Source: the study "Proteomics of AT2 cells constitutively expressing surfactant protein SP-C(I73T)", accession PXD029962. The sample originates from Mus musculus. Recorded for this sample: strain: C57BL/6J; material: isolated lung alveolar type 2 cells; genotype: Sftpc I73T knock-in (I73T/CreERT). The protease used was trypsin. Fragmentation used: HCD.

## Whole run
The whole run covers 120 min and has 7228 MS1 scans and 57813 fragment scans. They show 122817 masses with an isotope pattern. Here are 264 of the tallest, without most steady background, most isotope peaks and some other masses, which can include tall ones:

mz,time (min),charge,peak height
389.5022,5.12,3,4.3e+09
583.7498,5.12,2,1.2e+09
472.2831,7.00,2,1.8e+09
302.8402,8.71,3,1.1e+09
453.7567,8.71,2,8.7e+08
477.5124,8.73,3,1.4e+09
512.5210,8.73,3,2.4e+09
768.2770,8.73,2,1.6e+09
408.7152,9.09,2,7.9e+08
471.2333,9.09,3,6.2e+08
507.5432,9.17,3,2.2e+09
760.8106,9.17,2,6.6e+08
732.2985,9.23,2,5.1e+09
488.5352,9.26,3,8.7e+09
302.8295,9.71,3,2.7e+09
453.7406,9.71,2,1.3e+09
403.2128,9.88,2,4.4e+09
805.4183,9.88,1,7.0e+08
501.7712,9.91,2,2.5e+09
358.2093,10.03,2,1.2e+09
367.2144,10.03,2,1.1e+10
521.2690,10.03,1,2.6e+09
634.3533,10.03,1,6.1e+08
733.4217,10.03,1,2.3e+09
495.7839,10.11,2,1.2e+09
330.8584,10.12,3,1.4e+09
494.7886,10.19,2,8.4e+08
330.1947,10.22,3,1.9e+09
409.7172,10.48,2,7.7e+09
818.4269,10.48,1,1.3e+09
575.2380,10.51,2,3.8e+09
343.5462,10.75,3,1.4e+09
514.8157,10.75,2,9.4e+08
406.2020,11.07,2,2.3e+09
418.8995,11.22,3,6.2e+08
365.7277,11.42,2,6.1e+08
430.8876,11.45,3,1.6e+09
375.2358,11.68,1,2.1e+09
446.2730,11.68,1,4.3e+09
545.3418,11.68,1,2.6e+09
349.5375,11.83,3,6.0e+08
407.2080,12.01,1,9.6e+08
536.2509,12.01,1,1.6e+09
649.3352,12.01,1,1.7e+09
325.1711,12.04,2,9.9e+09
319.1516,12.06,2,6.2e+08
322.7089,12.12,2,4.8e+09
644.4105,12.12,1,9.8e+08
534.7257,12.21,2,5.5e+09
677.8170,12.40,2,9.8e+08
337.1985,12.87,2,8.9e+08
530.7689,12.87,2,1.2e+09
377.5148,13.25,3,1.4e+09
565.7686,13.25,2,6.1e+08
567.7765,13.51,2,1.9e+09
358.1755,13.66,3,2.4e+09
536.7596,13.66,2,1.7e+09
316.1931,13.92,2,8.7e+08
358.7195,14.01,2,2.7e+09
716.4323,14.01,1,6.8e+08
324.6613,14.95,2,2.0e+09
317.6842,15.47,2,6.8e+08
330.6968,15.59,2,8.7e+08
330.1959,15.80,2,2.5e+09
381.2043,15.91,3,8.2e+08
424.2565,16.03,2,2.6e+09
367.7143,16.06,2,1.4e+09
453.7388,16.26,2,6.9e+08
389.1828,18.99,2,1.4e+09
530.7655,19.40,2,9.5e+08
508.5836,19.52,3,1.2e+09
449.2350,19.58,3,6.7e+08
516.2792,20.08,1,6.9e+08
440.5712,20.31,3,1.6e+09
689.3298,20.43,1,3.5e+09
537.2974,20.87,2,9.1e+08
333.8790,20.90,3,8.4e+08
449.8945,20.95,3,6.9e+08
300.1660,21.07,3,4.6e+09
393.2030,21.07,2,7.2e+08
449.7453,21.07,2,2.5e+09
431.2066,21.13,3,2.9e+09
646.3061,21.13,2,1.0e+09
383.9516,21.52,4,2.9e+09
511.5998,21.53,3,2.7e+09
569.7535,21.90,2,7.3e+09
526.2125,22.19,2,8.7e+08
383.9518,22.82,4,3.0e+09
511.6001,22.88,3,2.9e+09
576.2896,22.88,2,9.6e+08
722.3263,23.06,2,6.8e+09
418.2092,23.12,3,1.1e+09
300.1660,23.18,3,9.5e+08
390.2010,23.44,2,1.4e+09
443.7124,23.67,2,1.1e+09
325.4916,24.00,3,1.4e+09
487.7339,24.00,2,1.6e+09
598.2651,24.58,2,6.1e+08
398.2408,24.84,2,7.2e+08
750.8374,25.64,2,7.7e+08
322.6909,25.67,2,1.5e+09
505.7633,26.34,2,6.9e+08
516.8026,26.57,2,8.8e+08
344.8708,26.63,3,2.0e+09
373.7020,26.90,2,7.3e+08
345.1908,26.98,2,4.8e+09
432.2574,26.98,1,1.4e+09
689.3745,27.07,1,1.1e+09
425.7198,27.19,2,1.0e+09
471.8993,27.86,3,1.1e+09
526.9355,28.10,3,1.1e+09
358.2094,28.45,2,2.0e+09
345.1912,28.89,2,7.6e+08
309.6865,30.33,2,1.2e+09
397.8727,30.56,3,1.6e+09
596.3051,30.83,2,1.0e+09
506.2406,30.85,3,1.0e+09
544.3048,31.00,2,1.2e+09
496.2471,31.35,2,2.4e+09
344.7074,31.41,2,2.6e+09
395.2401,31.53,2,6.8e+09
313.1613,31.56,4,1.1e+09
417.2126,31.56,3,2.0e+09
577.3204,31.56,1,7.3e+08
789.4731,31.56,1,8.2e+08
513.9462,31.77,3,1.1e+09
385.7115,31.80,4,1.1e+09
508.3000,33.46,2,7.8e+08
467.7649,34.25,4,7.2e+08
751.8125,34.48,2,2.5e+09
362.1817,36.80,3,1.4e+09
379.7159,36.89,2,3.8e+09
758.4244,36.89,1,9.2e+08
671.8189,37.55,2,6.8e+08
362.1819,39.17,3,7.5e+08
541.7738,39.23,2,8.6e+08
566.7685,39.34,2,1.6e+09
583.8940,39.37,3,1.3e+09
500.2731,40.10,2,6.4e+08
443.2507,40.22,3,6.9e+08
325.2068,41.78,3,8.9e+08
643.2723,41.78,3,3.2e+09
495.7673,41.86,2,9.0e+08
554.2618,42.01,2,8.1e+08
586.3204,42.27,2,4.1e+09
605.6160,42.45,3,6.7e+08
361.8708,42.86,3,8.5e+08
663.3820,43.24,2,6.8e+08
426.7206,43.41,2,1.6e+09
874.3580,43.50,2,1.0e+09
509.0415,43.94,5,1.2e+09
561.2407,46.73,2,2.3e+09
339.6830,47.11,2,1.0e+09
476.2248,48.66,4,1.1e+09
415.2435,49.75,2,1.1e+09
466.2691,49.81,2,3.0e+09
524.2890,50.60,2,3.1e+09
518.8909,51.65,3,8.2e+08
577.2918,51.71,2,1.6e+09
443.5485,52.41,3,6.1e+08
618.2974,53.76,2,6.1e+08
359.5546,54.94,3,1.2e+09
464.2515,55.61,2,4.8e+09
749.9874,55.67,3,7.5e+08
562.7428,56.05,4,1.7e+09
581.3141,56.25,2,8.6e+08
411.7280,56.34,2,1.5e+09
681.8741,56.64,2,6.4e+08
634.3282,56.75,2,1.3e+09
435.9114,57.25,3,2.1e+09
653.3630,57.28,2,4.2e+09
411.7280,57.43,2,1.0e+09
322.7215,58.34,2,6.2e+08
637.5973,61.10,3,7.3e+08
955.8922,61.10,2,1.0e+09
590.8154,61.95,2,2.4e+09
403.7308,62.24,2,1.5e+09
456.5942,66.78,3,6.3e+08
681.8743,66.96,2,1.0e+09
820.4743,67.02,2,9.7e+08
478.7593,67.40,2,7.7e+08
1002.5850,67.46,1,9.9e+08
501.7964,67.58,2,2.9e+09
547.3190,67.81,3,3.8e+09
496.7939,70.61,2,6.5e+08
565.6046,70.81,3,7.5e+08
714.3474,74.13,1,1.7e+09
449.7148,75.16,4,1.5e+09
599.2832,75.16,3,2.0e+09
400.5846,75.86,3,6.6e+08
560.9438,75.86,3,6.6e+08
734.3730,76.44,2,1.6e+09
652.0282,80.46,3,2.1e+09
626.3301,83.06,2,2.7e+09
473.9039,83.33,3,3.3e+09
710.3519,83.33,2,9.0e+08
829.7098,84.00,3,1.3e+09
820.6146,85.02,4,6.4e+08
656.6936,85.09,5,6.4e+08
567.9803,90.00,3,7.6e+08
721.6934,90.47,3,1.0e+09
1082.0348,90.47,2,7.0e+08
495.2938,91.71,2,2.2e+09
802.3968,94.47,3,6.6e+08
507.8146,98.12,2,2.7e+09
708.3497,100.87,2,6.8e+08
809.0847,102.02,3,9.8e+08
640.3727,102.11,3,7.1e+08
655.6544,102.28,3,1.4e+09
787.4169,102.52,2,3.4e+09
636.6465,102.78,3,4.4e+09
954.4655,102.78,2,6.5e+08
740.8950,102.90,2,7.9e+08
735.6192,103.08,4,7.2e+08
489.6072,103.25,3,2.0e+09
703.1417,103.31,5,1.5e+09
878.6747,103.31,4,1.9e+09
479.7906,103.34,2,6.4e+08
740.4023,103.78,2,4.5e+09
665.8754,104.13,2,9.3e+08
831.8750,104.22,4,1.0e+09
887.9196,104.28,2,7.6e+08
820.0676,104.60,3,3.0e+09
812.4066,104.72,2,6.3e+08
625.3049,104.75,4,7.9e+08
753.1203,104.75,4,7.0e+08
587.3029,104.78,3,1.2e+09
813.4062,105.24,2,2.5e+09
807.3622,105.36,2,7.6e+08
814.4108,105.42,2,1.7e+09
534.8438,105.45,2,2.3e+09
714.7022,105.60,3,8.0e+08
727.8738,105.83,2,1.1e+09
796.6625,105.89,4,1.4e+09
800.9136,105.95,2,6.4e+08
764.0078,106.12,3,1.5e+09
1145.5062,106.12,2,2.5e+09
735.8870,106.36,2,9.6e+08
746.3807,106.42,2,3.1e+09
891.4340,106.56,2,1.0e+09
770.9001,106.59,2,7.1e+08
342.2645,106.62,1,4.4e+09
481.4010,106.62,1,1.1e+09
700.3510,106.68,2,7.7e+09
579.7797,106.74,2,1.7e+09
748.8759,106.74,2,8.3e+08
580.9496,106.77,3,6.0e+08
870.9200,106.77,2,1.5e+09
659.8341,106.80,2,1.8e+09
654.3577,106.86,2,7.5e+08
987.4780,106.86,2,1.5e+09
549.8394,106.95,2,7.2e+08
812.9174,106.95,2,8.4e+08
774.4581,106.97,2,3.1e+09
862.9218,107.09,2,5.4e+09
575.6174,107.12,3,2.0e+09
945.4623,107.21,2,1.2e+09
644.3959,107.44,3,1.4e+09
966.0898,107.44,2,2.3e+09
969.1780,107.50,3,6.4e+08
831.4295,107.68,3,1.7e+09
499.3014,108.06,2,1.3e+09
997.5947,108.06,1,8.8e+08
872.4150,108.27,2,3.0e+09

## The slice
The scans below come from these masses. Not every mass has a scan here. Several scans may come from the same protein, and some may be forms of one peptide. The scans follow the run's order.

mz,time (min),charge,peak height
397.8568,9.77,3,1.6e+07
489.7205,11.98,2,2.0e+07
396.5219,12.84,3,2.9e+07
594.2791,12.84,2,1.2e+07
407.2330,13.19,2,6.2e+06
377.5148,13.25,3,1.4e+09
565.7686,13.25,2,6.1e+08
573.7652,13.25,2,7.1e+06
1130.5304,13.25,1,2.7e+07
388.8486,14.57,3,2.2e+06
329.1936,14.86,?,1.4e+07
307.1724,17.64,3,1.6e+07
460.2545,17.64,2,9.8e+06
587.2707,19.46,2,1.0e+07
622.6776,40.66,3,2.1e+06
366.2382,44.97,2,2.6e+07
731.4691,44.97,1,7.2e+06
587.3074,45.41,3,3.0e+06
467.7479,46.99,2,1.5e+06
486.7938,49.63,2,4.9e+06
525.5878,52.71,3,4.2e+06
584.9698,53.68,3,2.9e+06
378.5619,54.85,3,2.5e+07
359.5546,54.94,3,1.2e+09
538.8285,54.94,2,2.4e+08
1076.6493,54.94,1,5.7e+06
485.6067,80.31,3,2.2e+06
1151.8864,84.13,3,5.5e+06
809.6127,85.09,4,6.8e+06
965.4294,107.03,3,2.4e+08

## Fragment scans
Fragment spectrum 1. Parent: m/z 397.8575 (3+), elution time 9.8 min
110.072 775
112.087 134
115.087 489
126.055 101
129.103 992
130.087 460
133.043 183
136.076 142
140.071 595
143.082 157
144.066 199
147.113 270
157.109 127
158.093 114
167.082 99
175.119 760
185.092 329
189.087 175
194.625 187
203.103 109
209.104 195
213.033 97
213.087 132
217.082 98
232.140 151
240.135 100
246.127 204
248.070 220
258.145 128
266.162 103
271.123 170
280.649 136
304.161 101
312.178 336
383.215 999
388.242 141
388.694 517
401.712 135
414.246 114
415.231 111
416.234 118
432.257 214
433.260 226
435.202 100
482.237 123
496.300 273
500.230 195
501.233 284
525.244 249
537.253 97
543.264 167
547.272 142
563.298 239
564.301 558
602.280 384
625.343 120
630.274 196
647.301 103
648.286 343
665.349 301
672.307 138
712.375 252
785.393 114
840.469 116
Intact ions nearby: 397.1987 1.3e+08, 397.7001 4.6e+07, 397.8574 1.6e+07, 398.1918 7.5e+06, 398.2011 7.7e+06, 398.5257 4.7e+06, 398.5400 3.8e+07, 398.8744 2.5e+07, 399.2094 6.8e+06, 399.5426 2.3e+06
Fragment matches: 175.119 (y1+ +R); 232.140 (y2+ +G); 388.242 (y3+ +R); 194.625 (y3++); 280.649 (y5++ +GD); 401.712 (y7++ +LE); 525.244 (y9++ +SC(+57.02)); 143.082 (b2+ +AA); 157.109 (y1-H2O+); 158.093 (y1-NH3+); 543.264 (y5-NH3+); 672.307 (y6-NH3+); 785.393 (y7-NH3+); 115.087 (a2+); 112.087 (imm(R-NH3)); 133.043 (imm(C(cam)))
Proposed sequence: AASC(+57.02)LEGDRGR
Match confidence: secure
Alternatives: nothing close
Protein: 6-phosphogluconolactonase (Pgls, Q9CQ60)
Likely interfering peptide: DTHKSEIAHR [z=3] - 217.082 (b2+); 312.178 (y2+); 383.215 (y3+); 482.237 (b4+); 496.300 (y4+); 625.343 (y5+); 712.375 (y6+); 840.469 (y7+)

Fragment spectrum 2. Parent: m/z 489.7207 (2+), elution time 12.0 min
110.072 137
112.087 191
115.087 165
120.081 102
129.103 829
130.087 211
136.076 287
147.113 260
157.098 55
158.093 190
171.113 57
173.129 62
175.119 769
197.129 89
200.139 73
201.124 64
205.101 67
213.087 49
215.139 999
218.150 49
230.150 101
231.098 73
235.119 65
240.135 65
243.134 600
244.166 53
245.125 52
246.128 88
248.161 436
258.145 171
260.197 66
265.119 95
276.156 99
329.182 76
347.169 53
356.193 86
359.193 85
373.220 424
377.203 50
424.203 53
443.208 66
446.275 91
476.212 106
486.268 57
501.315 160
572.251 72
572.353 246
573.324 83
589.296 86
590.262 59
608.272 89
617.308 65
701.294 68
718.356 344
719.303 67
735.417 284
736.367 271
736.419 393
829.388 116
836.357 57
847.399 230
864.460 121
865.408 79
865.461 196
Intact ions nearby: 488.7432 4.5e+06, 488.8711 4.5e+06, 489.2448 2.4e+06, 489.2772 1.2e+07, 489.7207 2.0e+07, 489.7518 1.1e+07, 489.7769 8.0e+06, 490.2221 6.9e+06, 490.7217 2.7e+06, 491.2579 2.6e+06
Fragment matches: 175.119 (y1+ +R); 347.169 (y3+ +GD); 476.212 (y4+ +E); 589.296 (y5+ +L); 836.357 (y7+ +SC(+57.02)); 158.093 (y1-NH3+); 115.087 (a2+); 112.087 (imm(R-NH3))
Proposed sequence: AASC(+57.02)LEGDR
Match confidence: probable
Alternatives: nothing close
Protein: 6-phosphogluconolactonase (Pgls, Q9CQ60)

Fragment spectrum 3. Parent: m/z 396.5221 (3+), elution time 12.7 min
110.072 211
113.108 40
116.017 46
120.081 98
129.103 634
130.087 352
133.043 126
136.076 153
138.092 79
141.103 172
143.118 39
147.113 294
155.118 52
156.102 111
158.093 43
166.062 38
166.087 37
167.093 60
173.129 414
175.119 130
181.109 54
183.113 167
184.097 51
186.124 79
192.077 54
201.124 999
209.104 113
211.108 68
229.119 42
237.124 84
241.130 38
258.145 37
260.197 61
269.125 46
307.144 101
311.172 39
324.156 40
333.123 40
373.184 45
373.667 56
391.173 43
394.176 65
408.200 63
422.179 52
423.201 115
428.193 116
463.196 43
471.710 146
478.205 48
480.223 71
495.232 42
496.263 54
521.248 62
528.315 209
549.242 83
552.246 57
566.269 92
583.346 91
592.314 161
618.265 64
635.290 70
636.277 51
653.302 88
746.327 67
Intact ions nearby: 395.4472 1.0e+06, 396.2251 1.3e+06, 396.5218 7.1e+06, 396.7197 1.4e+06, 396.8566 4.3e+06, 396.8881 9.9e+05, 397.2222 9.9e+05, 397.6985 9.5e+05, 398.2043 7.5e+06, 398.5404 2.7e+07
Fragment matches: 147.113 (y1+ +K); 307.144 (y2+ +C(+57.02)); 394.176 (y3+ +S); 552.246 (y5+ +SA); 746.327 (y6+ +H(+57.02)); 373.667 (y6++); 423.201 (y7++ +V); 480.223 (y8++ +N); 229.119 (b2+ +DL); 129.103 (y1-H2O+); 130.087 (y1-NH3+); 471.710 (y8-NH3++); 211.108 (b2-H2O+); 201.124 (a2+); 408.200 (int NVH(+57.02)); 495.232 (int NVH(+57.02)S); 110.072 (imm(H)); 133.043 (imm(C(cam)))
Proposed sequence: DLNVH(+57.02)SASC(+57.02)K
Match confidence: probable
Alternatives: nothing close
Protein: Chitinase-like protein 4 (Chil4, Q91Z98)

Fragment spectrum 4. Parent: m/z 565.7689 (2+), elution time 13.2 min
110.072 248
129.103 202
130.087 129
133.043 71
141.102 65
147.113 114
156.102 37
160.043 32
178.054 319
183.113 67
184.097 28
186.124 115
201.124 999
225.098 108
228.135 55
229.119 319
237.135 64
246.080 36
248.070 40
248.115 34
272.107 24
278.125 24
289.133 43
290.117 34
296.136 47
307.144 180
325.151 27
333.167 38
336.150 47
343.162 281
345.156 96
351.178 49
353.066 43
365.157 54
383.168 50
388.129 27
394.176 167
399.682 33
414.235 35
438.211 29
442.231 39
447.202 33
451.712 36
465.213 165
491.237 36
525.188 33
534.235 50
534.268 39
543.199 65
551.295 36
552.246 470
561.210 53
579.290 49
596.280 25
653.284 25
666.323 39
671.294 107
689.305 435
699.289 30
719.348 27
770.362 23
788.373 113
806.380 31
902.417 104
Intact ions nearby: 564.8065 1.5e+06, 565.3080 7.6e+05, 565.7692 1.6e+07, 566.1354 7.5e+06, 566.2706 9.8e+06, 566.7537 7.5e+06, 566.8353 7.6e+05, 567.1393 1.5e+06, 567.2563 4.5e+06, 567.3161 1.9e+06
Against scan 3, this peptide measures about 57.02 Da lighter. The peaks in common include that scan's b2+, y1+, y2+, y3+ and y5+. Shifted by that mass, divided by the ion's charge: scan 3's y6+ to 689.305, y6++ to 345.156, y8++ to 451.712.
Fragment matches: 147.113 (y1+ +K); 307.144 (y2+ +C(+57.02)); 394.176 (y3+ +S); 465.213 (y4+ +A); 552.246 (y5+ +S); 689.305 (y6+ +H); 345.156 (y6++); 788.373 (y7+ +V); 902.417 (y8+ +N); 451.712 (y8++); 229.119 (b2+ +DL); 343.162 (b3+ +N); 442.231 (b4+ +V); 579.290 (b5+ +H); 666.323 (b6+ +S); 129.103 (y1-H2O+); 130.087 (y1-NH3+); 289.133 (y2-H2O+); 290.117 (y2-NH3+); 447.202 (y4-H2O+); 534.235 (y5-H2O+); 671.294 (y6-H2O+); 336.150 (y6-H2O++); 770.362 (y7-H2O+); 325.151 (b3-H2O+); 719.348 (b7-H2O+); 806.380 (b8-H2O+); 201.124 (a2+); 414.235 (a4+); 551.295 (a5+); 225.098 (int HS); 228.135 (int LN); 237.135 (int VH); 248.070 (int SC(+57.02)); 278.125 (int HSA-H2O); 296.136 (int HSA); 351.178 (int NVH); 383.168 (int HSAS); 438.211 (int NVHS); 110.072 (imm(H)); 133.043 (imm(C(cam)))
Proposed sequence: DLNVHSASC(+57.02)K
Match confidence: secure
Alternatives: nothing close
Protein: Chitinase-like protein 4 (Chil4, Q91Z98)

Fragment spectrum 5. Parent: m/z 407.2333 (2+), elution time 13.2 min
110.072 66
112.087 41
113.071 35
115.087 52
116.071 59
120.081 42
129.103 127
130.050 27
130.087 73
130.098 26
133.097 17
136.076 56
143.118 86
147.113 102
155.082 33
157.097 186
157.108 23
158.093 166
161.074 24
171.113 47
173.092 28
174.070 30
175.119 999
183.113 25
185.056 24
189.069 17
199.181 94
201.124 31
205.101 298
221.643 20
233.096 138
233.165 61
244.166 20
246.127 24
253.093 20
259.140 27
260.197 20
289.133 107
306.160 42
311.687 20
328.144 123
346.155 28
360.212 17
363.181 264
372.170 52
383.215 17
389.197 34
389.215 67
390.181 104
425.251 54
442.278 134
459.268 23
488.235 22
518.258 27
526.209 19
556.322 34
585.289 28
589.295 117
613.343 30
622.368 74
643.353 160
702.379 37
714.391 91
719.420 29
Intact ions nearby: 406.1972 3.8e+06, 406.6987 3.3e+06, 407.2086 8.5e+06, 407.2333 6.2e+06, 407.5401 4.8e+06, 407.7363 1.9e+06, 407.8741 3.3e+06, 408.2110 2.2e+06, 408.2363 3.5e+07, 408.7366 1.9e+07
Fragment matches: 175.119 (y1+ +R); 442.278 (y4+ +PGL); 221.643 (y4++); 556.322 (y5+ +N); 643.353 (y6+ +S); 714.391 (y7+ +A); 171.113 (b2+ +VA); 157.108 (y1-H2O+); 158.093 (y1-NH3+); 425.251 (y4-NH3+); 143.118 (a2+); 112.087 (imm(R-NH3))
Proposed sequence: VASNPGLR
Match confidence: secure
Alternatives: nothing close
Protein: Cyclic GMP-AMP phosphodiesterase SMPDL3A (Smpdl3a, P70158)

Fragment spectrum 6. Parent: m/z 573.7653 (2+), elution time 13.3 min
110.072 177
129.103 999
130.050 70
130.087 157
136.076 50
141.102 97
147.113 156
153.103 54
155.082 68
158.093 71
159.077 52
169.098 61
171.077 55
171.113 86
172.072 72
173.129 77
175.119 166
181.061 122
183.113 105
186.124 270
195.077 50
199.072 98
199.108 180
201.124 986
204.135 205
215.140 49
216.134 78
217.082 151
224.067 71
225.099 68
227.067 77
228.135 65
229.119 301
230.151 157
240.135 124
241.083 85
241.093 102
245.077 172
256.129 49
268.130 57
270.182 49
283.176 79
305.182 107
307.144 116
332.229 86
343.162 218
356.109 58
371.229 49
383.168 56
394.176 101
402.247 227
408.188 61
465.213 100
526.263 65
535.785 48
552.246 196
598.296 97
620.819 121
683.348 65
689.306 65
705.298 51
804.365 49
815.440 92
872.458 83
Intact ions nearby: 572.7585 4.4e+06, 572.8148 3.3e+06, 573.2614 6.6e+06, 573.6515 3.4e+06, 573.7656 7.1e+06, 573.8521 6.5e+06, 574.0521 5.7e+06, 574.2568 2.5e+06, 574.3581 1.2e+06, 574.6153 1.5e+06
Against scan 4, the neutral mass is about 15.99 Da heavier. The peaks in common include scan 4's b2+, b3+, y1+, y2+, y3+, y4+ and y5+. Shifted by that mass: scan 4's y6+ to 705.298, y7+ to 804.365.
Fragment matches: 147.113 (y1+ +K); 307.144 (y2+ +C(+57.02)); 394.176 (y3+ +S); 465.213 (y4+ +A); 552.246 (y5+ +S); 705.298 (y6+ +H(+15.99)); 804.365 (y7+ +V); 229.119 (b2+ +DL); 343.162 (b3+ +N); 129.103 (y1-H2O+); 130.087 (y1-NH3+); 201.124 (a2+); 110.072 (imm(H))
Proposed sequence: DLNVH(+15.99)SASC(+57.02)K
Match confidence: favoured
Alternatives: nothing close
Protein: Chitinase-like protein 4 (Chil4, Q91Z98), if the peptide is right

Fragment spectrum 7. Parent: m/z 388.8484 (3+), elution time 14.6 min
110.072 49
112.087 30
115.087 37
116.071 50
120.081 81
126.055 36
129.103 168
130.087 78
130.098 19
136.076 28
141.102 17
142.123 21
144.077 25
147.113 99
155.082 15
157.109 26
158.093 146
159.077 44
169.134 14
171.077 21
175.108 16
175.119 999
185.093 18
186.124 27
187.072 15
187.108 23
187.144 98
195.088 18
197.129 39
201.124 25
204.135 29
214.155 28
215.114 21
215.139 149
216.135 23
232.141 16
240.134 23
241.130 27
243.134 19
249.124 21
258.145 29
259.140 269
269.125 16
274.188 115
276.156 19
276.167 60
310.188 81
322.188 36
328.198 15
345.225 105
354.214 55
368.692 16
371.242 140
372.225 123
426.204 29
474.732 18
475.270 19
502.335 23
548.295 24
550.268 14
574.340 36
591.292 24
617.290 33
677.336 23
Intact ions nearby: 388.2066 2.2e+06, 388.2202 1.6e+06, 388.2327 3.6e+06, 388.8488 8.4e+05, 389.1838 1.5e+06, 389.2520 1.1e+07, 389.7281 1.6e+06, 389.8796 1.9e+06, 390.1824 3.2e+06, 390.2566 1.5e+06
Fragment matches: 175.119 (y1+ +R); 322.188 (y2+ +F); 368.692 (y5++ +REE); 426.204 (y6++ +D); 474.732 (y7++ +P); 157.109 (y1-H2O+); 158.093 (y1-NH3+); 112.087 (imm(R-NH3)); 120.081 (imm(F))
Proposed sequence: ESPDREEFR
Match confidence: secure
Alternatives: nothing close
Protein: Poly(A) polymerase alpha (Papola, Q61183)

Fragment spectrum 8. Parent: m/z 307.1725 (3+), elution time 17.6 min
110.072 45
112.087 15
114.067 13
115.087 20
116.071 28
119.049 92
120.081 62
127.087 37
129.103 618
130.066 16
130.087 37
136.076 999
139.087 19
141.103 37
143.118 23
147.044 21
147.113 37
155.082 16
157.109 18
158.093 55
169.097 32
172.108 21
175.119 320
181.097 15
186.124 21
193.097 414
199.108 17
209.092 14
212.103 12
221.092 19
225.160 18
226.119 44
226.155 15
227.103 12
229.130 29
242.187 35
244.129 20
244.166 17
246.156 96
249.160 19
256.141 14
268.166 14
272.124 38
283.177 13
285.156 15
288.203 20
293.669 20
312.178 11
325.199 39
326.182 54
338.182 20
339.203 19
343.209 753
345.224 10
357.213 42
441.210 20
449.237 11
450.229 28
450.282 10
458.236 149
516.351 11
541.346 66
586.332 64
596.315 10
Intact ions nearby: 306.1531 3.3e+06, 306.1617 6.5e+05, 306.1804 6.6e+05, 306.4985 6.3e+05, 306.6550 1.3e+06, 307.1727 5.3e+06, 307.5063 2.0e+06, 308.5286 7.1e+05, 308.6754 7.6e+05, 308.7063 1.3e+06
Fragment matches: 175.119 (y1+ +R); 246.156 (y2+ +A); 343.209 (y3+ +P); 172.108 (y3++); 458.236 (y4+ +D); 586.332 (y5+ +K); 293.669 (y5++); 221.092 (b2+ +GY); 157.109 (y1-H2O+); 158.093 (y1-NH3+); 229.130 (y2-NH3+); 325.199 (y3-H2O+); 326.182 (y3-NH3+); 441.210 (y4-NH3+); 285.156 (y5-NH3++); 193.097 (a2+); 141.103 (int PA-CO); 169.097 (int PA); 242.187 (int LK); 244.129 (int KD); 357.213 (int LKD); 112.087 (imm(R-NH3)); 136.076 (imm(Y))
Proposed sequence: GYLKDPAR
Match confidence: secure
Alternatives: nothing close
Protein: Long-chain-fatty-acid--CoA ligase 1 (Acsl1, P41216)

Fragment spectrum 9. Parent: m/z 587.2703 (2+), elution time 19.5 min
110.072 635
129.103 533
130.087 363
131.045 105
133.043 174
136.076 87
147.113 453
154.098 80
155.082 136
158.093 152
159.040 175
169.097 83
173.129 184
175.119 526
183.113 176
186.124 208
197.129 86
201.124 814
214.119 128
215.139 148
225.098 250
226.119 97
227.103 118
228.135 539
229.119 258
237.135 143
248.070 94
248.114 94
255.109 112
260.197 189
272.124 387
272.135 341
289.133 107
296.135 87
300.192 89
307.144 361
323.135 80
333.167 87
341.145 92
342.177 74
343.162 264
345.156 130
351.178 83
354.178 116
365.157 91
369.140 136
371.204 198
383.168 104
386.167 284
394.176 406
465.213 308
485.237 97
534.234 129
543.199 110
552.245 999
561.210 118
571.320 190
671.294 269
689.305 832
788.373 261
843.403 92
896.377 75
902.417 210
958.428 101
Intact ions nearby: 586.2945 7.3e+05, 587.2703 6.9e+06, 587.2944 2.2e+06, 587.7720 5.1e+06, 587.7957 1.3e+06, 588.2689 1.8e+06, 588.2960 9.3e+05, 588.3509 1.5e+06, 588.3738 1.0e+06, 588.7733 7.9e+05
Relative to scan 3, the neutral mass is about 14.02 Da lighter. The peaks in common include scan 3's y1+, y2+, y3+ and y5+.
Fragment matches: 147.113 (y1+ +K); 307.144 (y2+ +C(+57.02)); 394.176 (y3+ +S); 465.213 (y4+ +A); 552.245 (y5+ +S); 689.305 (y6+ +H); 345.156 (y6++); 788.373 (y7+ +V); 902.417 (y8+ +N); 159.040 (b1+ +(+43.01)-D); 272.124 (b2+ +L); 386.167 (b3+ +N); 485.237 (b4+ +V); 129.103 (y1-H2O+); 130.087 (y1-NH3+); 289.133 (y2-H2O+); 534.234 (y5-H2O+); 671.294 (y6-H2O+); 369.140 (b3-NH3+); 131.045 (a1+); 186.124 (int NV-CO); 214.119 (int NV); 225.098 (int HS); 228.135 (int LN); 237.135 (int VH); 248.070 (int SC(+57.02)); 296.135 (int HSA); 351.178 (int NVH); 383.168 (int HSAS); 110.072 (imm(H)); 133.043 (imm(C(cam)))
Proposed sequence: (+43.01)-DLNVHSASC(+57.02)K
Match confidence: probable
Alternatives: nothing close
Protein: Chitinase-like protein 4 (Chil4, Q91Z98)

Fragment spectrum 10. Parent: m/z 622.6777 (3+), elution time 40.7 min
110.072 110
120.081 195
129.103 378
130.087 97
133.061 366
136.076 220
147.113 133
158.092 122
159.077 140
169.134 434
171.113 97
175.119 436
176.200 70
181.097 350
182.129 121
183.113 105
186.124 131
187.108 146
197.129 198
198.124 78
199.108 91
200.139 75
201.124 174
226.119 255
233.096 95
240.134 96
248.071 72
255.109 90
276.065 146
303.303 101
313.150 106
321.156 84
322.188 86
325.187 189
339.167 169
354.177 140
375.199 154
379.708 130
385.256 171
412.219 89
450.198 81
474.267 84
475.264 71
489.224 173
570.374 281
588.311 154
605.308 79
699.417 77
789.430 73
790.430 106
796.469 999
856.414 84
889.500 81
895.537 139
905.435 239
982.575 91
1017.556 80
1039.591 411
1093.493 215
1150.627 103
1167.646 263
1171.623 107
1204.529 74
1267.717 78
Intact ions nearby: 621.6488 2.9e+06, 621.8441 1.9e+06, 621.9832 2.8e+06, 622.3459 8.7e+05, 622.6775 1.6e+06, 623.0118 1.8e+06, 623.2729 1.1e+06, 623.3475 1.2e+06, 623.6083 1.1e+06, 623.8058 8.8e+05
Fragment matches: 175.119 (y1+ +R); 385.256 (y3+ +PI); 570.374 (y5+ +GK); 699.417 (y6+ +E); 796.469 (y7+ +P); 895.537 (y8+ +V); 982.575 (y9+ +S); 1039.591 (y10+ +G); 1167.646 (y11+ +Q); 158.092 (y1-NH3+); 1150.627 (y11-NH3+); 226.119 (b3-H2O+); 313.150 (b4-H2O+); 325.187 (int PVQ); 412.219 (int PEGK)
Proposed sequence: GSVSATPVQGSVPEGKPIR
Match confidence: secure
Alternatives: nothing close
Protein: Arf-GAP domain and FG repeat-containing protein 2 (Agfg2, Q80WC7)

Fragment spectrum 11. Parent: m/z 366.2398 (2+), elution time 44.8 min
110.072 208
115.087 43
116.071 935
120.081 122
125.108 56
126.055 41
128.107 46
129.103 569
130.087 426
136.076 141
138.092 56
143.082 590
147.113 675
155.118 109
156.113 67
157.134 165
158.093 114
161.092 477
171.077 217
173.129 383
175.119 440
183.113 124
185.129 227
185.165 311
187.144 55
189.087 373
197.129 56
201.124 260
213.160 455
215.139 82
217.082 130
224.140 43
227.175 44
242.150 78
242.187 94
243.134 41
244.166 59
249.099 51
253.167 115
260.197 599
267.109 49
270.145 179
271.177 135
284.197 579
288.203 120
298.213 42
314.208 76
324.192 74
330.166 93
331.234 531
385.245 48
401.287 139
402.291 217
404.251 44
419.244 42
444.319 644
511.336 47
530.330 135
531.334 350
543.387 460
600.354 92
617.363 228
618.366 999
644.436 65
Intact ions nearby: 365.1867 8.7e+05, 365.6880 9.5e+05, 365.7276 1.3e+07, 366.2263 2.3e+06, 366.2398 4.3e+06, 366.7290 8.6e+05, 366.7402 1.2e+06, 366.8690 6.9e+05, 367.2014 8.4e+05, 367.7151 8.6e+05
Fragment matches: 147.113 (y1+ +K); 260.197 (y2+ +L); 331.234 (y3+ +A); 444.319 (y4+ +L); 543.387 (y5+ +V); 644.436 (y6+ +T); 189.087 (b2+ +ST); 129.103 (y1-H2O+); 130.087 (y1-NH3+); 242.187 (y2-H2O+); 314.208 (y3-NH3+); 171.077 (b2-H2O+); 270.145 (b3-H2O+); 161.092 (a2+); 284.197 (int VLA); 298.213 (int LAL); 385.245 (int TVLA)
Proposed sequence: STVLALK
Match confidence: secure
Alternatives: nothing close
Protein: L-xylulose reductase (Dcxr, Q91X52)

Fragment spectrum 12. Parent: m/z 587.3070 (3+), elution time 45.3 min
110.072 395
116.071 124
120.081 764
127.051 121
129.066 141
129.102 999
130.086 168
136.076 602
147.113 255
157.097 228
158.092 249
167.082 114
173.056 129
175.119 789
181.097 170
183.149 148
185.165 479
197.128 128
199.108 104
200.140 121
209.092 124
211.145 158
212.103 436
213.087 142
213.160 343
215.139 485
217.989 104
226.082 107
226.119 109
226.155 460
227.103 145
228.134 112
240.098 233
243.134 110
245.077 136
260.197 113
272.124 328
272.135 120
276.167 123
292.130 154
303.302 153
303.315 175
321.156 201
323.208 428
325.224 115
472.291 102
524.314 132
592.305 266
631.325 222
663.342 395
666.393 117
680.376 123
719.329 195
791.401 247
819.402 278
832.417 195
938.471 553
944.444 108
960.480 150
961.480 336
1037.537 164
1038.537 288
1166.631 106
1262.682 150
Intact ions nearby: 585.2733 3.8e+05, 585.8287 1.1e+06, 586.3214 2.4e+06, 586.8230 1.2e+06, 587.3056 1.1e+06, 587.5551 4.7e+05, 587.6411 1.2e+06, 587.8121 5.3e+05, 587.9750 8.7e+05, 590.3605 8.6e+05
Fragment matches: 175.119 (y1+ +R); 276.167 (y2+ +T); 592.305 (y5+ +STQ); 663.342 (y6+ +A); 791.401 (y7+ +Q); 938.471 (y8+ +F); 1037.537 (y9+ +V); 1262.682 (y11+ +PK); 680.376 (y12++ +P); 157.097 (b2+ +VG); 272.124 (b3+ +D); 158.092 (y1-NH3+); 129.102 (a2+); 323.208 (int PPK); 325.224 (int PKV); 472.291 (int PKVF); 120.081 (imm(F))
Proposed sequence: VGDEPPKVFQASTQTR
Match confidence: secure
Alternatives: nothing close
Protein: Myeloid leukemia factor 1 (Mlf1, Q9QWV4)

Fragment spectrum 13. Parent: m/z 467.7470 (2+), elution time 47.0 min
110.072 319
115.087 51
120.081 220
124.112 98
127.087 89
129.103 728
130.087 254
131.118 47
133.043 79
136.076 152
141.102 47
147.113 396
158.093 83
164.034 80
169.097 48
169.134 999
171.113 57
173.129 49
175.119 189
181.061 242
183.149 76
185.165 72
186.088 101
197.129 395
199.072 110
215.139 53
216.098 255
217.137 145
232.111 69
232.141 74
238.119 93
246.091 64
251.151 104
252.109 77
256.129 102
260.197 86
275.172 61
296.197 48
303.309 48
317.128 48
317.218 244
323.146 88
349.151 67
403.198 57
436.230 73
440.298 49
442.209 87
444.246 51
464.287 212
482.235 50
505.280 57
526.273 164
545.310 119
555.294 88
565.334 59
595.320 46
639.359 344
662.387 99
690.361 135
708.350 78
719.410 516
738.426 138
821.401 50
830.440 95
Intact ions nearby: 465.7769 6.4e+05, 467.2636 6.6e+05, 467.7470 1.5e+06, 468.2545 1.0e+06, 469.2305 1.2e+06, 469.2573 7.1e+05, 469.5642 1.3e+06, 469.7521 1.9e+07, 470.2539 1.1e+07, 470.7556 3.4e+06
Fragment matches: 147.113 (y1+ +K); 260.197 (y2+ +I); 505.280 (y4+ +MN); 690.361 (y6+ +GQ); 821.401 (y7+ +M); 129.103 (y1-H2O+); 130.087 (y1-NH3+); 217.137 (a2+)
Proposed sequence: LMGQMNIK
Match confidence: probable
Alternatives: nothing close
Protein: Lipid droplet-associated hydrolase (Ldah, Q8BVA5)

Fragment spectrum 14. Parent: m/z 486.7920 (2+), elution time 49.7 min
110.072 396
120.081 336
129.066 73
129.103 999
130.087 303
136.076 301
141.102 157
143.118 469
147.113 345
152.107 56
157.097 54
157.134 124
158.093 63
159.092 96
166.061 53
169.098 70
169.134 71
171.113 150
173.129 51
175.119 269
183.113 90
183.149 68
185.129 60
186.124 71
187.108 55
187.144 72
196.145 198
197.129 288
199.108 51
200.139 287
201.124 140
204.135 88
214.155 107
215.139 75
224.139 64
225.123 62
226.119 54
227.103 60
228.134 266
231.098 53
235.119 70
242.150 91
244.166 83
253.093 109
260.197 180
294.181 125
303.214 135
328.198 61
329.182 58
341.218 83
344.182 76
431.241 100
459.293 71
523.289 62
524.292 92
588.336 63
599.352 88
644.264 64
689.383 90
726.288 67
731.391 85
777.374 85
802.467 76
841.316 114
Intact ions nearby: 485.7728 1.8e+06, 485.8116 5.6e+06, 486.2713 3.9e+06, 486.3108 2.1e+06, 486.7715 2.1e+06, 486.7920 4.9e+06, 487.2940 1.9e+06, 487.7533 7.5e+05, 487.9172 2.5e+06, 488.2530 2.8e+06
Fragment matches: 147.113 (y1+ +K); 459.293 (y4+ +LQA); 588.336 (y5+ +E); 689.383 (y6+ +T); 802.467 (y7+ +L); 171.113 (b2+ +AV); 129.103 (y1-H2O+); 130.087 (y1-NH3+); 200.139 (y2-H2O+); 201.124 (y2-NH3+); 328.198 (y3-H2O+); 329.182 (y3-NH3+); 143.118 (a2+); 344.182 (int LTE)
Proposed sequence: AVLTELQAK
Match confidence: secure
Alternatives: nothing close
Protein: Activating transcription factor 7-interacting protein 1 (Atf7ip, Q7TT18)

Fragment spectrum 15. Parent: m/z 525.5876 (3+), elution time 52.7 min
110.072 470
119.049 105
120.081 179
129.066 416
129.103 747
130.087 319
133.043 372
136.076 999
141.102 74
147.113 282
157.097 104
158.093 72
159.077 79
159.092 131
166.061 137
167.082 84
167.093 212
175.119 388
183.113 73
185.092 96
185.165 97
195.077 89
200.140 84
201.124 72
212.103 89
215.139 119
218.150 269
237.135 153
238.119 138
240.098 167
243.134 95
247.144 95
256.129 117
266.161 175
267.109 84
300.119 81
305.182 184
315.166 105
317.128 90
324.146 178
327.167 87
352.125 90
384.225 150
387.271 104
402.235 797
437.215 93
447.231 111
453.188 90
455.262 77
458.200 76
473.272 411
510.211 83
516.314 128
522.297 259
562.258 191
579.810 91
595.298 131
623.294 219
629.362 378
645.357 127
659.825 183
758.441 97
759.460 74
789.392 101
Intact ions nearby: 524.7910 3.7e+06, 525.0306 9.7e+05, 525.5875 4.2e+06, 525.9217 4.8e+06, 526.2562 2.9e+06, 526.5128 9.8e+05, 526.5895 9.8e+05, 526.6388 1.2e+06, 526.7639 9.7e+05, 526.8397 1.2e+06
Fragment matches: 147.113 (y1+ +K); 218.150 (y2+ +A); 305.182 (y3+ +S); 402.235 (y4+ +P); 473.272 (y5+ +A); 629.362 (y7+ +GV); 789.392 (y8+ +C(+57.02)); 324.146 (b2+ +WH); 453.188 (b3+ +E); 510.211 (b4+ +G); 623.294 (b5+ +L); 129.103 (y1-H2O+); 130.087 (y1-NH3+); 200.140 (y2-H2O+); 201.124 (y2-NH3+); 384.225 (y4-H2O+); 455.262 (y5-H2O+); 595.298 (a5+); 157.097 (int GV); 159.077 (int SA); 167.082 (int PS-H2O); 185.092 (int PS); 238.119 (int APS-H2O); 256.129 (int APS); 267.109 (int HE); 317.128 (int C(+57.02)GV); 327.167 (int APSA); 437.215 (int HEGL); 110.072 (imm(H)); 133.043 (imm(C(cam))); 136.076 (imm(Y)); 159.092 (imm(W))
Proposed sequence: WHEGLYC(+57.02)GVAPSAK
Match confidence: secure
Alternatives: nothing close
Protein: Oxysterol-binding protein-related protein 6 (Osbpl6, Q8BXR9)

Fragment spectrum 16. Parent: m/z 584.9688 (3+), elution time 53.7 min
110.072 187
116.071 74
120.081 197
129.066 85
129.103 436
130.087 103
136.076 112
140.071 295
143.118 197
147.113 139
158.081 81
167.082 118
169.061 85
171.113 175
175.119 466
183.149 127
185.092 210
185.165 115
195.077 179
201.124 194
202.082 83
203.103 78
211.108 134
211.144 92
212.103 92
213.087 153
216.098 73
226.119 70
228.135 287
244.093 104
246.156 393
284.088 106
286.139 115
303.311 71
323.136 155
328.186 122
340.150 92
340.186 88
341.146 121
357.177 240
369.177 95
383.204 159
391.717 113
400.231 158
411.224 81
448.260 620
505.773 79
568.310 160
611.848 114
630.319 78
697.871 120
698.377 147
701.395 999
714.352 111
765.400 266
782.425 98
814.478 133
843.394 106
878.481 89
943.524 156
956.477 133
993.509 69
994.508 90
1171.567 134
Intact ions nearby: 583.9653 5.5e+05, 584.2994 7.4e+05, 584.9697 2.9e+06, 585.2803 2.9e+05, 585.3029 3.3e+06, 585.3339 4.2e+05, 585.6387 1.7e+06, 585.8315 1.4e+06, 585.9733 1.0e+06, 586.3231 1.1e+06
Fragment matches: 175.119 (y1+ +R); 400.231 (y3+ +PQ); 782.425 (y6+ +PER); 391.717 (y6++); 448.260 (y7++ +I); 505.773 (y8++ +D); 611.848 (y10++ +LV); 697.871 (y12++ +GD); 383.204 (y3-NH3+); 765.400 (y6-NH3+); 878.481 (y7-NH3+); 993.509 (y8-NH3+); 213.087 (b2-H2O+); 341.146 (b3-H2O+); 203.103 (a2+); 286.139 (int GDL); 328.186 (int DLV); 340.186 (int IPE); 698.377 (y12++ M+1)
Proposed sequence: ETQGDLVDIPERPQR
Match confidence: secure
Alternatives: nothing close
Protein: Uncharacterized protein C1orf87 homolog (Gm12695, A2AGB2)

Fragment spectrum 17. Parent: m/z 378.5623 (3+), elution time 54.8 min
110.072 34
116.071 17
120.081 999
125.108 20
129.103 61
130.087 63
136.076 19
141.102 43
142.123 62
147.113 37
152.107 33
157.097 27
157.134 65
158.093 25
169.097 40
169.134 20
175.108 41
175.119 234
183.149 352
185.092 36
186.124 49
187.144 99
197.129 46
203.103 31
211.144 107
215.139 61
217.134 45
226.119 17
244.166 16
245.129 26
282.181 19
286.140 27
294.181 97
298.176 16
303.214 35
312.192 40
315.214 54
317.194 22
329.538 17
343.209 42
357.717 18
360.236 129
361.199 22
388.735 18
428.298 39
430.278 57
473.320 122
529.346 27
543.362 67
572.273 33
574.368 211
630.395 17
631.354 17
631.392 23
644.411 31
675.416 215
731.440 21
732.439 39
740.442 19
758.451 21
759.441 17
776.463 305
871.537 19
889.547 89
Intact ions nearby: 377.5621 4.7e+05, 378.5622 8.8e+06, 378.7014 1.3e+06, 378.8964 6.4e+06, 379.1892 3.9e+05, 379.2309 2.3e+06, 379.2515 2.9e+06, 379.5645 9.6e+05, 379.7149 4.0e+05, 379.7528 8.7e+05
Fragment matches: 175.119 (y1+ +R); 360.236 (y2+ +K(+57.02)); 473.320 (y3+ +L); 574.368 (y4+ +T); 675.416 (y5+ +T); 776.463 (y6+ +T); 388.735 (y6++); 889.547 (y7+ +L); 329.538 (y8+++ +P); 245.129 (b2+ +FP); 158.093 (y1-NH3+); 343.209 (y2-NH3+); 758.451 (y6-H2O+); 759.441 (y6-NH3+); 871.537 (y7-H2O+); 217.134 (a2+); 175.108 (int TT-CO); 183.149 (int PL-CO); 185.092 (int TT-H2O); 187.144 (int LT-CO); 197.129 (int LT-H2O); 203.103 (int TT); 211.144 (int PL); 215.139 (int LT); 294.181 (int PLT-H2O); 312.192 (int PLT); 120.081 (imm(F))
Proposed sequence: FPLTTTLK(+57.02)R
Match confidence: favoured
Alternatives: nothing close
Protein: Chitinase-like protein 4 (Chil4, Q91Z98), if the peptide is right

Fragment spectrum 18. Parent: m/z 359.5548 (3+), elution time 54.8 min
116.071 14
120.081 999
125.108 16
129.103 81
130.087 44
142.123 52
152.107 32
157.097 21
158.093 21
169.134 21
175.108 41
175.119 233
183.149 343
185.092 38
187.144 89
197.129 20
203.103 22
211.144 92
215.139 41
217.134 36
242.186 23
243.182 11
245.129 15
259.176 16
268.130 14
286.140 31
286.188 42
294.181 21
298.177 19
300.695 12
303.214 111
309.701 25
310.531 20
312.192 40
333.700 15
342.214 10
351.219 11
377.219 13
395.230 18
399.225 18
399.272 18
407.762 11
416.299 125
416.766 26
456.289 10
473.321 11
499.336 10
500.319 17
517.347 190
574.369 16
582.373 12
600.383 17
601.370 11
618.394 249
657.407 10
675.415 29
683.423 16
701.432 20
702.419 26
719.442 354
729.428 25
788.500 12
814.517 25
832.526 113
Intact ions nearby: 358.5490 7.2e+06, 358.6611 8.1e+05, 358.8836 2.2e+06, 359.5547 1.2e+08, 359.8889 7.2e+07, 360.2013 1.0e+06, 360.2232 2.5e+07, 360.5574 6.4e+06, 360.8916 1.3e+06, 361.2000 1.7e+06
Fragment matches: 175.119 (y1+ +R); 303.214 (y2+ +K); 416.299 (y3+ +L); 517.347 (y4+ +T); 259.176 (y4++); 618.394 (y5+ +T); 309.701 (y5++); 719.442 (y6+ +T); 832.526 (y7+ +L); 416.766 (y7++); 310.531 (y8+++ +P); 245.129 (b2+ +FP); 158.093 (y1-NH3+); 286.188 (y2-NH3+); 399.272 (y3-NH3+); 499.336 (y4-H2O+); 500.319 (y4-NH3+); 600.383 (y5-H2O+); 601.370 (y5-NH3+); 300.695 (y5-H2O++); 701.432 (y6-H2O+); 702.419 (y6-NH3+); 351.219 (y6-H2O++); 814.517 (y7-H2O+); 407.762 (y7-H2O++); 456.289 (y8-H2O++); 217.134 (a2+); 175.108 (int TT-CO); 183.149 (int PL-CO); 185.092 (int TT-H2O); 187.144 (int LT-CO); 197.129 (int LT-H2O); 203.103 (int TT); 211.144 (int PL); 215.139 (int LT); 242.186 (int LK); 294.181 (int PLT-H2O); 312.192 (int PLT); 120.081 (imm(F))
Proposed sequence: FPLTTTLKR
Match confidence: secure
Alternatives: nothing close
Protein: Chitinase-like protein 4 (Chil4, Q91Z98)

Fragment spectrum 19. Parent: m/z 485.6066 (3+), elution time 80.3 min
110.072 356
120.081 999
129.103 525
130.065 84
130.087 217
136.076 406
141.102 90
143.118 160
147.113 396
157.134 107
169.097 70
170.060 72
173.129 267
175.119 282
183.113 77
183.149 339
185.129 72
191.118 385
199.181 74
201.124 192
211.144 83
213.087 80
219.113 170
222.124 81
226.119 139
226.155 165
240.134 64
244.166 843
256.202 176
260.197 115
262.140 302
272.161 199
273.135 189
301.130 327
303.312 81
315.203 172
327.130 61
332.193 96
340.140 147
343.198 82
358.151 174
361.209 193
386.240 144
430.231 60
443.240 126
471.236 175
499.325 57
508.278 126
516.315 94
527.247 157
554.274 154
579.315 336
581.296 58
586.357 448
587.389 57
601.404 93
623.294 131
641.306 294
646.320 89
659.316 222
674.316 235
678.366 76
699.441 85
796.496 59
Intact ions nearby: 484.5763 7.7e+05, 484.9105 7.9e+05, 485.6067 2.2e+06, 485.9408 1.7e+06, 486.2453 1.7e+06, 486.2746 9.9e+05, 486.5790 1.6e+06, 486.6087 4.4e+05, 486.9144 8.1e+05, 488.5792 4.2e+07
Fragment matches: 147.113 (y1+ +K); 244.166 (y2+ +P); 315.203 (y3+ +A); 386.240 (y4+ +A); 499.325 (y5+ +L); 586.357 (y6+ +S); 699.441 (y7+ +I); 796.496 (y8+ +P); 301.130 (b2+ +HY); 358.151 (b3+ +G); 471.236 (b4+ +I); 659.316 (b6+ +TS); 129.103 (y1-H2O+); 130.087 (y1-NH3+); 226.155 (y2-H2O+); 340.140 (b3-H2O+); 554.274 (b5-H2O+); 641.306 (b6-H2O+); 273.135 (a2+); 443.240 (a4+); 240.134 (int AAP); 272.161 (int GIT); 343.198 (int SLAA); 110.072 (imm(H)); 136.076 (imm(Y))
Proposed sequence: HYGITSPISLAAPK
Match confidence: secure
Alternatives: nothing close
Protein: Poly(A) polymerase alpha (Papola, Q61183)

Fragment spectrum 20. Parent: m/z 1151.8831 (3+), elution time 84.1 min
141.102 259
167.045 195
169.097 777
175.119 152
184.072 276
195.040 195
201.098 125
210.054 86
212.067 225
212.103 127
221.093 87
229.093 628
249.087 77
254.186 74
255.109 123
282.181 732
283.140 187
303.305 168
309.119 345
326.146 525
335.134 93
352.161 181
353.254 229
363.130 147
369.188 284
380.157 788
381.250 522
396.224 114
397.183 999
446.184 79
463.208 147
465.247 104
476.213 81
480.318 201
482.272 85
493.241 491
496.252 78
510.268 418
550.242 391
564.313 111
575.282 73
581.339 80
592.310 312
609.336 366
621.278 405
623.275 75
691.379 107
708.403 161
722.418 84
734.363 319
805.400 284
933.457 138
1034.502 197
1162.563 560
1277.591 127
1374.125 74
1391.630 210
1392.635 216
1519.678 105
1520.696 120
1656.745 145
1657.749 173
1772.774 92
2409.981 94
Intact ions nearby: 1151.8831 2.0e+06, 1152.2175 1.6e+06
Fragment matches: 175.119 (y1+ +R); 463.208 (y3+ +C(+57.02)Q); 550.242 (y4+ +S); 621.278 (y5+ +A); 734.363 (y6+ +L); 805.400 (y7+ +A); 933.457 (y8+ +Q); 1034.502 (y9+ +T); 1162.563 (y11+ +GA); 1277.591 (y12+ +D); 1391.630 (y13+ +N); 1656.745 (y15+ +HQ); 229.093 (b2+ +NN); 326.146 (b3+ +P); 397.183 (b4+ +A); 510.268 (b5+ +I); 609.336 (b6+ +V); 708.403 (b7+ +V); 446.184 (y3-NH3+); 212.067 (b2-NH3+); 309.119 (b3-NH3+); 380.157 (b4-NH3+); 493.241 (b5-NH3+); 592.310 (b6-NH3+); 691.379 (b7-NH3+); 201.098 (a2+); 369.188 (a4+); 482.272 (a5+); 581.339 (a6+); 141.102 (int PA-CO); 169.097 (int PA); 212.103 (int NP); 282.181 (int PAI); 283.140 (int NPA); 381.250 (int PAIV); 396.224 (int NPAI); 480.318 (int PAIVV); 1392.635 (y13+ M+1); 1657.749 (y15+ M+1)
Proposed sequence: NNPAIVVIGNN(+0.98)GQINYDHQNDGATQALASC(+57.02)QR
Match confidence: uncertain
Alternatives: NNPAIVVIGNNGQIN(+0.98)YDHQNDGATQALASC(+57.02)QR [outside chance]; NNPAIVVIGN(+0.98)NGQINYDHQNDGATQALASC(+57.02)QR [outside chance]; NNPAIVVIGNNGQINYDHQ(+0.98)NDGATQALASC(+57.02)QR [outside chance]
Too few site-determining ions to place the modification firmly.
Protein: Protein ERGIC-53 (Lman1, Q9D0F3), if the peptide is right

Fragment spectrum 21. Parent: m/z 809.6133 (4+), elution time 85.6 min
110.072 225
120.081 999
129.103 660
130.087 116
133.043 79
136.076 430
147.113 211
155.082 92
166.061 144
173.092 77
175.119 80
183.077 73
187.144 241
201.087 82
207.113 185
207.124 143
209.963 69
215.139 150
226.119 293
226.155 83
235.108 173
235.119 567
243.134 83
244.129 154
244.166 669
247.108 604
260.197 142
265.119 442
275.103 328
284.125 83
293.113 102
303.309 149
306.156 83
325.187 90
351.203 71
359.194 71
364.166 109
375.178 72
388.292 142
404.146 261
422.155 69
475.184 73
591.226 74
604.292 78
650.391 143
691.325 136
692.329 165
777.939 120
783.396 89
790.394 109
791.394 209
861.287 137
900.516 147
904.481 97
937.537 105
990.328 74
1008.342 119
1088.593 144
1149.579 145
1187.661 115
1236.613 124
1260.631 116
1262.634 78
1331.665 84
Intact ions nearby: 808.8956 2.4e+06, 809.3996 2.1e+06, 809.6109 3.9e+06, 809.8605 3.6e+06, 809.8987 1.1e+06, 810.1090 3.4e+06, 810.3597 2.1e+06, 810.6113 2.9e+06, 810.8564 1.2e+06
Fragment matches: -
Proposed sequence: not identified

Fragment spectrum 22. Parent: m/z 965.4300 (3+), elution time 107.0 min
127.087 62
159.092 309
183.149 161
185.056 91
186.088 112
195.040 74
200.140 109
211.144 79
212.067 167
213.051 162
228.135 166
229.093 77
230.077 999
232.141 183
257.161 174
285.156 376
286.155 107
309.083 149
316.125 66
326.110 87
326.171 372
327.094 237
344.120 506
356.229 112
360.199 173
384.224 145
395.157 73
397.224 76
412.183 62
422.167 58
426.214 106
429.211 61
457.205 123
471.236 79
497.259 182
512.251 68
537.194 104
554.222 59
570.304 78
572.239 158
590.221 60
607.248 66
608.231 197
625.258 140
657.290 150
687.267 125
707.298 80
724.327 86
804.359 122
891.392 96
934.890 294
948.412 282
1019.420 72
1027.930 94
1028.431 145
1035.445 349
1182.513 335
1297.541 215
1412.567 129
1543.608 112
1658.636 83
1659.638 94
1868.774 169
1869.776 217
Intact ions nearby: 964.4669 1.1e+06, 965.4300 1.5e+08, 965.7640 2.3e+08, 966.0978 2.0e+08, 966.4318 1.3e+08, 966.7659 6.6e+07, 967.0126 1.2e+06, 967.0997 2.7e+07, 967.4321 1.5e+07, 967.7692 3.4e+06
Fragment matches: 232.141 (y2+ +GR); 360.199 (y3+ +Q); 497.259 (y4+ +H); 657.290 (y5+ +C(+57.02)); 804.359 (y6+ +F); 891.392 (y7+ +S); 948.412 (y8+ +G); 1035.445 (y9+ +S); 1182.513 (y10+ +F); 1297.541 (y11+ +D); 1412.567 (y12+ +D); 1543.608 (y13+ +M); 1658.636 (y14+ +D); 1868.774 (y16+ +PL); 934.890 (y16++); 1027.930 (y17++ +W); 230.077 (b2+ +DN); 344.120 (b3+ +N); 457.205 (b4+ +L); 1019.420 (y17-NH3++); 212.067 (b2-H2O+); 213.051 (b2-NH3+); 326.110 (b3-H2O+); 327.094 (b3-NH3+); 554.222 (b6-NH3+); 625.258 (b7-NH3+); 724.327 (b8-NH3+); 316.125 (a3+); 429.211 (a4+); 183.149 (int PL-CO); 186.088 (int QG); 200.140 (int NL-CO); 211.144 (int PL); 228.135 (int NL); 229.093 (int NN); 285.156 (int NLG); 286.155 (int VW); 326.171 (int PLD); 397.224 (int WPL); 512.251 (int WPLD); 572.239 (int PLDMD); 687.267 (int PLDMDD); 159.092 (imm(W)); 1028.431 (y17++ M+1); 1659.638 (y14+ M+1); 1869.776 (y16+ M+1)
Proposed sequence: DNNLGGAVVWPLDMDDFSGSFC(+57.02)HQGR
Match confidence: secure
Alternatives: nothing close
Protein: Chitinase-like protein 4 (Chil4, Q91Z98)

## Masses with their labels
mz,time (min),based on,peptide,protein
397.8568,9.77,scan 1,AASC(+57.02)LEGDRGR,Pgls
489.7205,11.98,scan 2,AASC(+57.02)LEGDR,Pgls
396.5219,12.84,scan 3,DLNVH(+57.02)SASC(+57.02)K,Chil4
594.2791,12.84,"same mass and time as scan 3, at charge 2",DLNVH(+57.02)SASC(+57.02)K,Chil4
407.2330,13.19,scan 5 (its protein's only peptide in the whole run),VASNPGLR,Smpdl3a (rests on one peptide)
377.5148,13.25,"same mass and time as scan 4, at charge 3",DLNVHSASC(+57.02)K,Chil4
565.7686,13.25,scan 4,DLNVHSASC(+57.02)K,Chil4
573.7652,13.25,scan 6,DLNVH(+15.99)SASC(+57.02)K (uncertain),"Chil4, if the peptide is right"
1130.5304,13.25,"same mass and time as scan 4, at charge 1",DLNVHSASC(+57.02)K,Chil4
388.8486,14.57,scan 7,ESPDREEFR,Papola
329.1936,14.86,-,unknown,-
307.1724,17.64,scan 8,GYLKDPAR,Acsl1
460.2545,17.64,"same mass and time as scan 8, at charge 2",GYLKDPAR,Acsl1
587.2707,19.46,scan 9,(+43.01)-DLNVHSASC(+57.02)K,Chil4
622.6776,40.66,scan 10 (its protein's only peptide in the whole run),GSVSATPVQGSVPEGKPIR,Agfg2 (rests on one peptide)
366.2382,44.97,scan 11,STVLALK,Dcxr
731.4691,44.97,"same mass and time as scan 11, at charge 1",STVLALK,Dcxr
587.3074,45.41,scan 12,VGDEPPKVFQASTQTR,Mlf1
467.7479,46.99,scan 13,LMGQMNIK,Ldah
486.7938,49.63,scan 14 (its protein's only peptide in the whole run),AVLTELQAK,Atf7ip (rests on one peptide)
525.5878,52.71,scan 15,WHEGLYC(+57.02)GVAPSAK,Osbpl6
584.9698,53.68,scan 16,ETQGDLVDIPERPQR,Gm12695
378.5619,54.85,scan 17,FPLTTTLK(+57.02)R (uncertain),"Chil4, if the peptide is right"
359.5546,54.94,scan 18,FPLTTTLKR,Chil4
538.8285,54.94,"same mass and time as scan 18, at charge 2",FPLTTTLKR,Chil4
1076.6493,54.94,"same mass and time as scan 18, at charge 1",FPLTTTLKR,Chil4
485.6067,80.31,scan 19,HYGITSPISLAAPK,Papola
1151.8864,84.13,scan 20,NNPAIVVIGNN(+0.98)GQINYDHQNDGATQALASC(+57.02)QR (only a guess),"Lman1, if the peptide is right"
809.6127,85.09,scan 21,unknown,-
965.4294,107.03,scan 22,DNNLGGAVVWPLDMDDFSGSFC(+57.02)HQGR,Chil4

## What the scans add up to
- Scans 1 and 2: 2 peptides of 6-phosphogluconolactonase (Pgls, Q9CQ60). These scans cover residues 30-40 of its 257 residues.
- Scans 3, 4, 9, 18 and 22: 3 peptides of Chitinase-like protein 4 (Chil4, Q91Z98). These scans cover residues 351-395 of its 402 residues. Scans 6 and 17 may belong here too.
- Scans 7 and 19: 2 peptides of Poly(A) polymerase alpha (Papola, Q61183). These scans cover residues 19-32 and 426-434 of its 739 residues.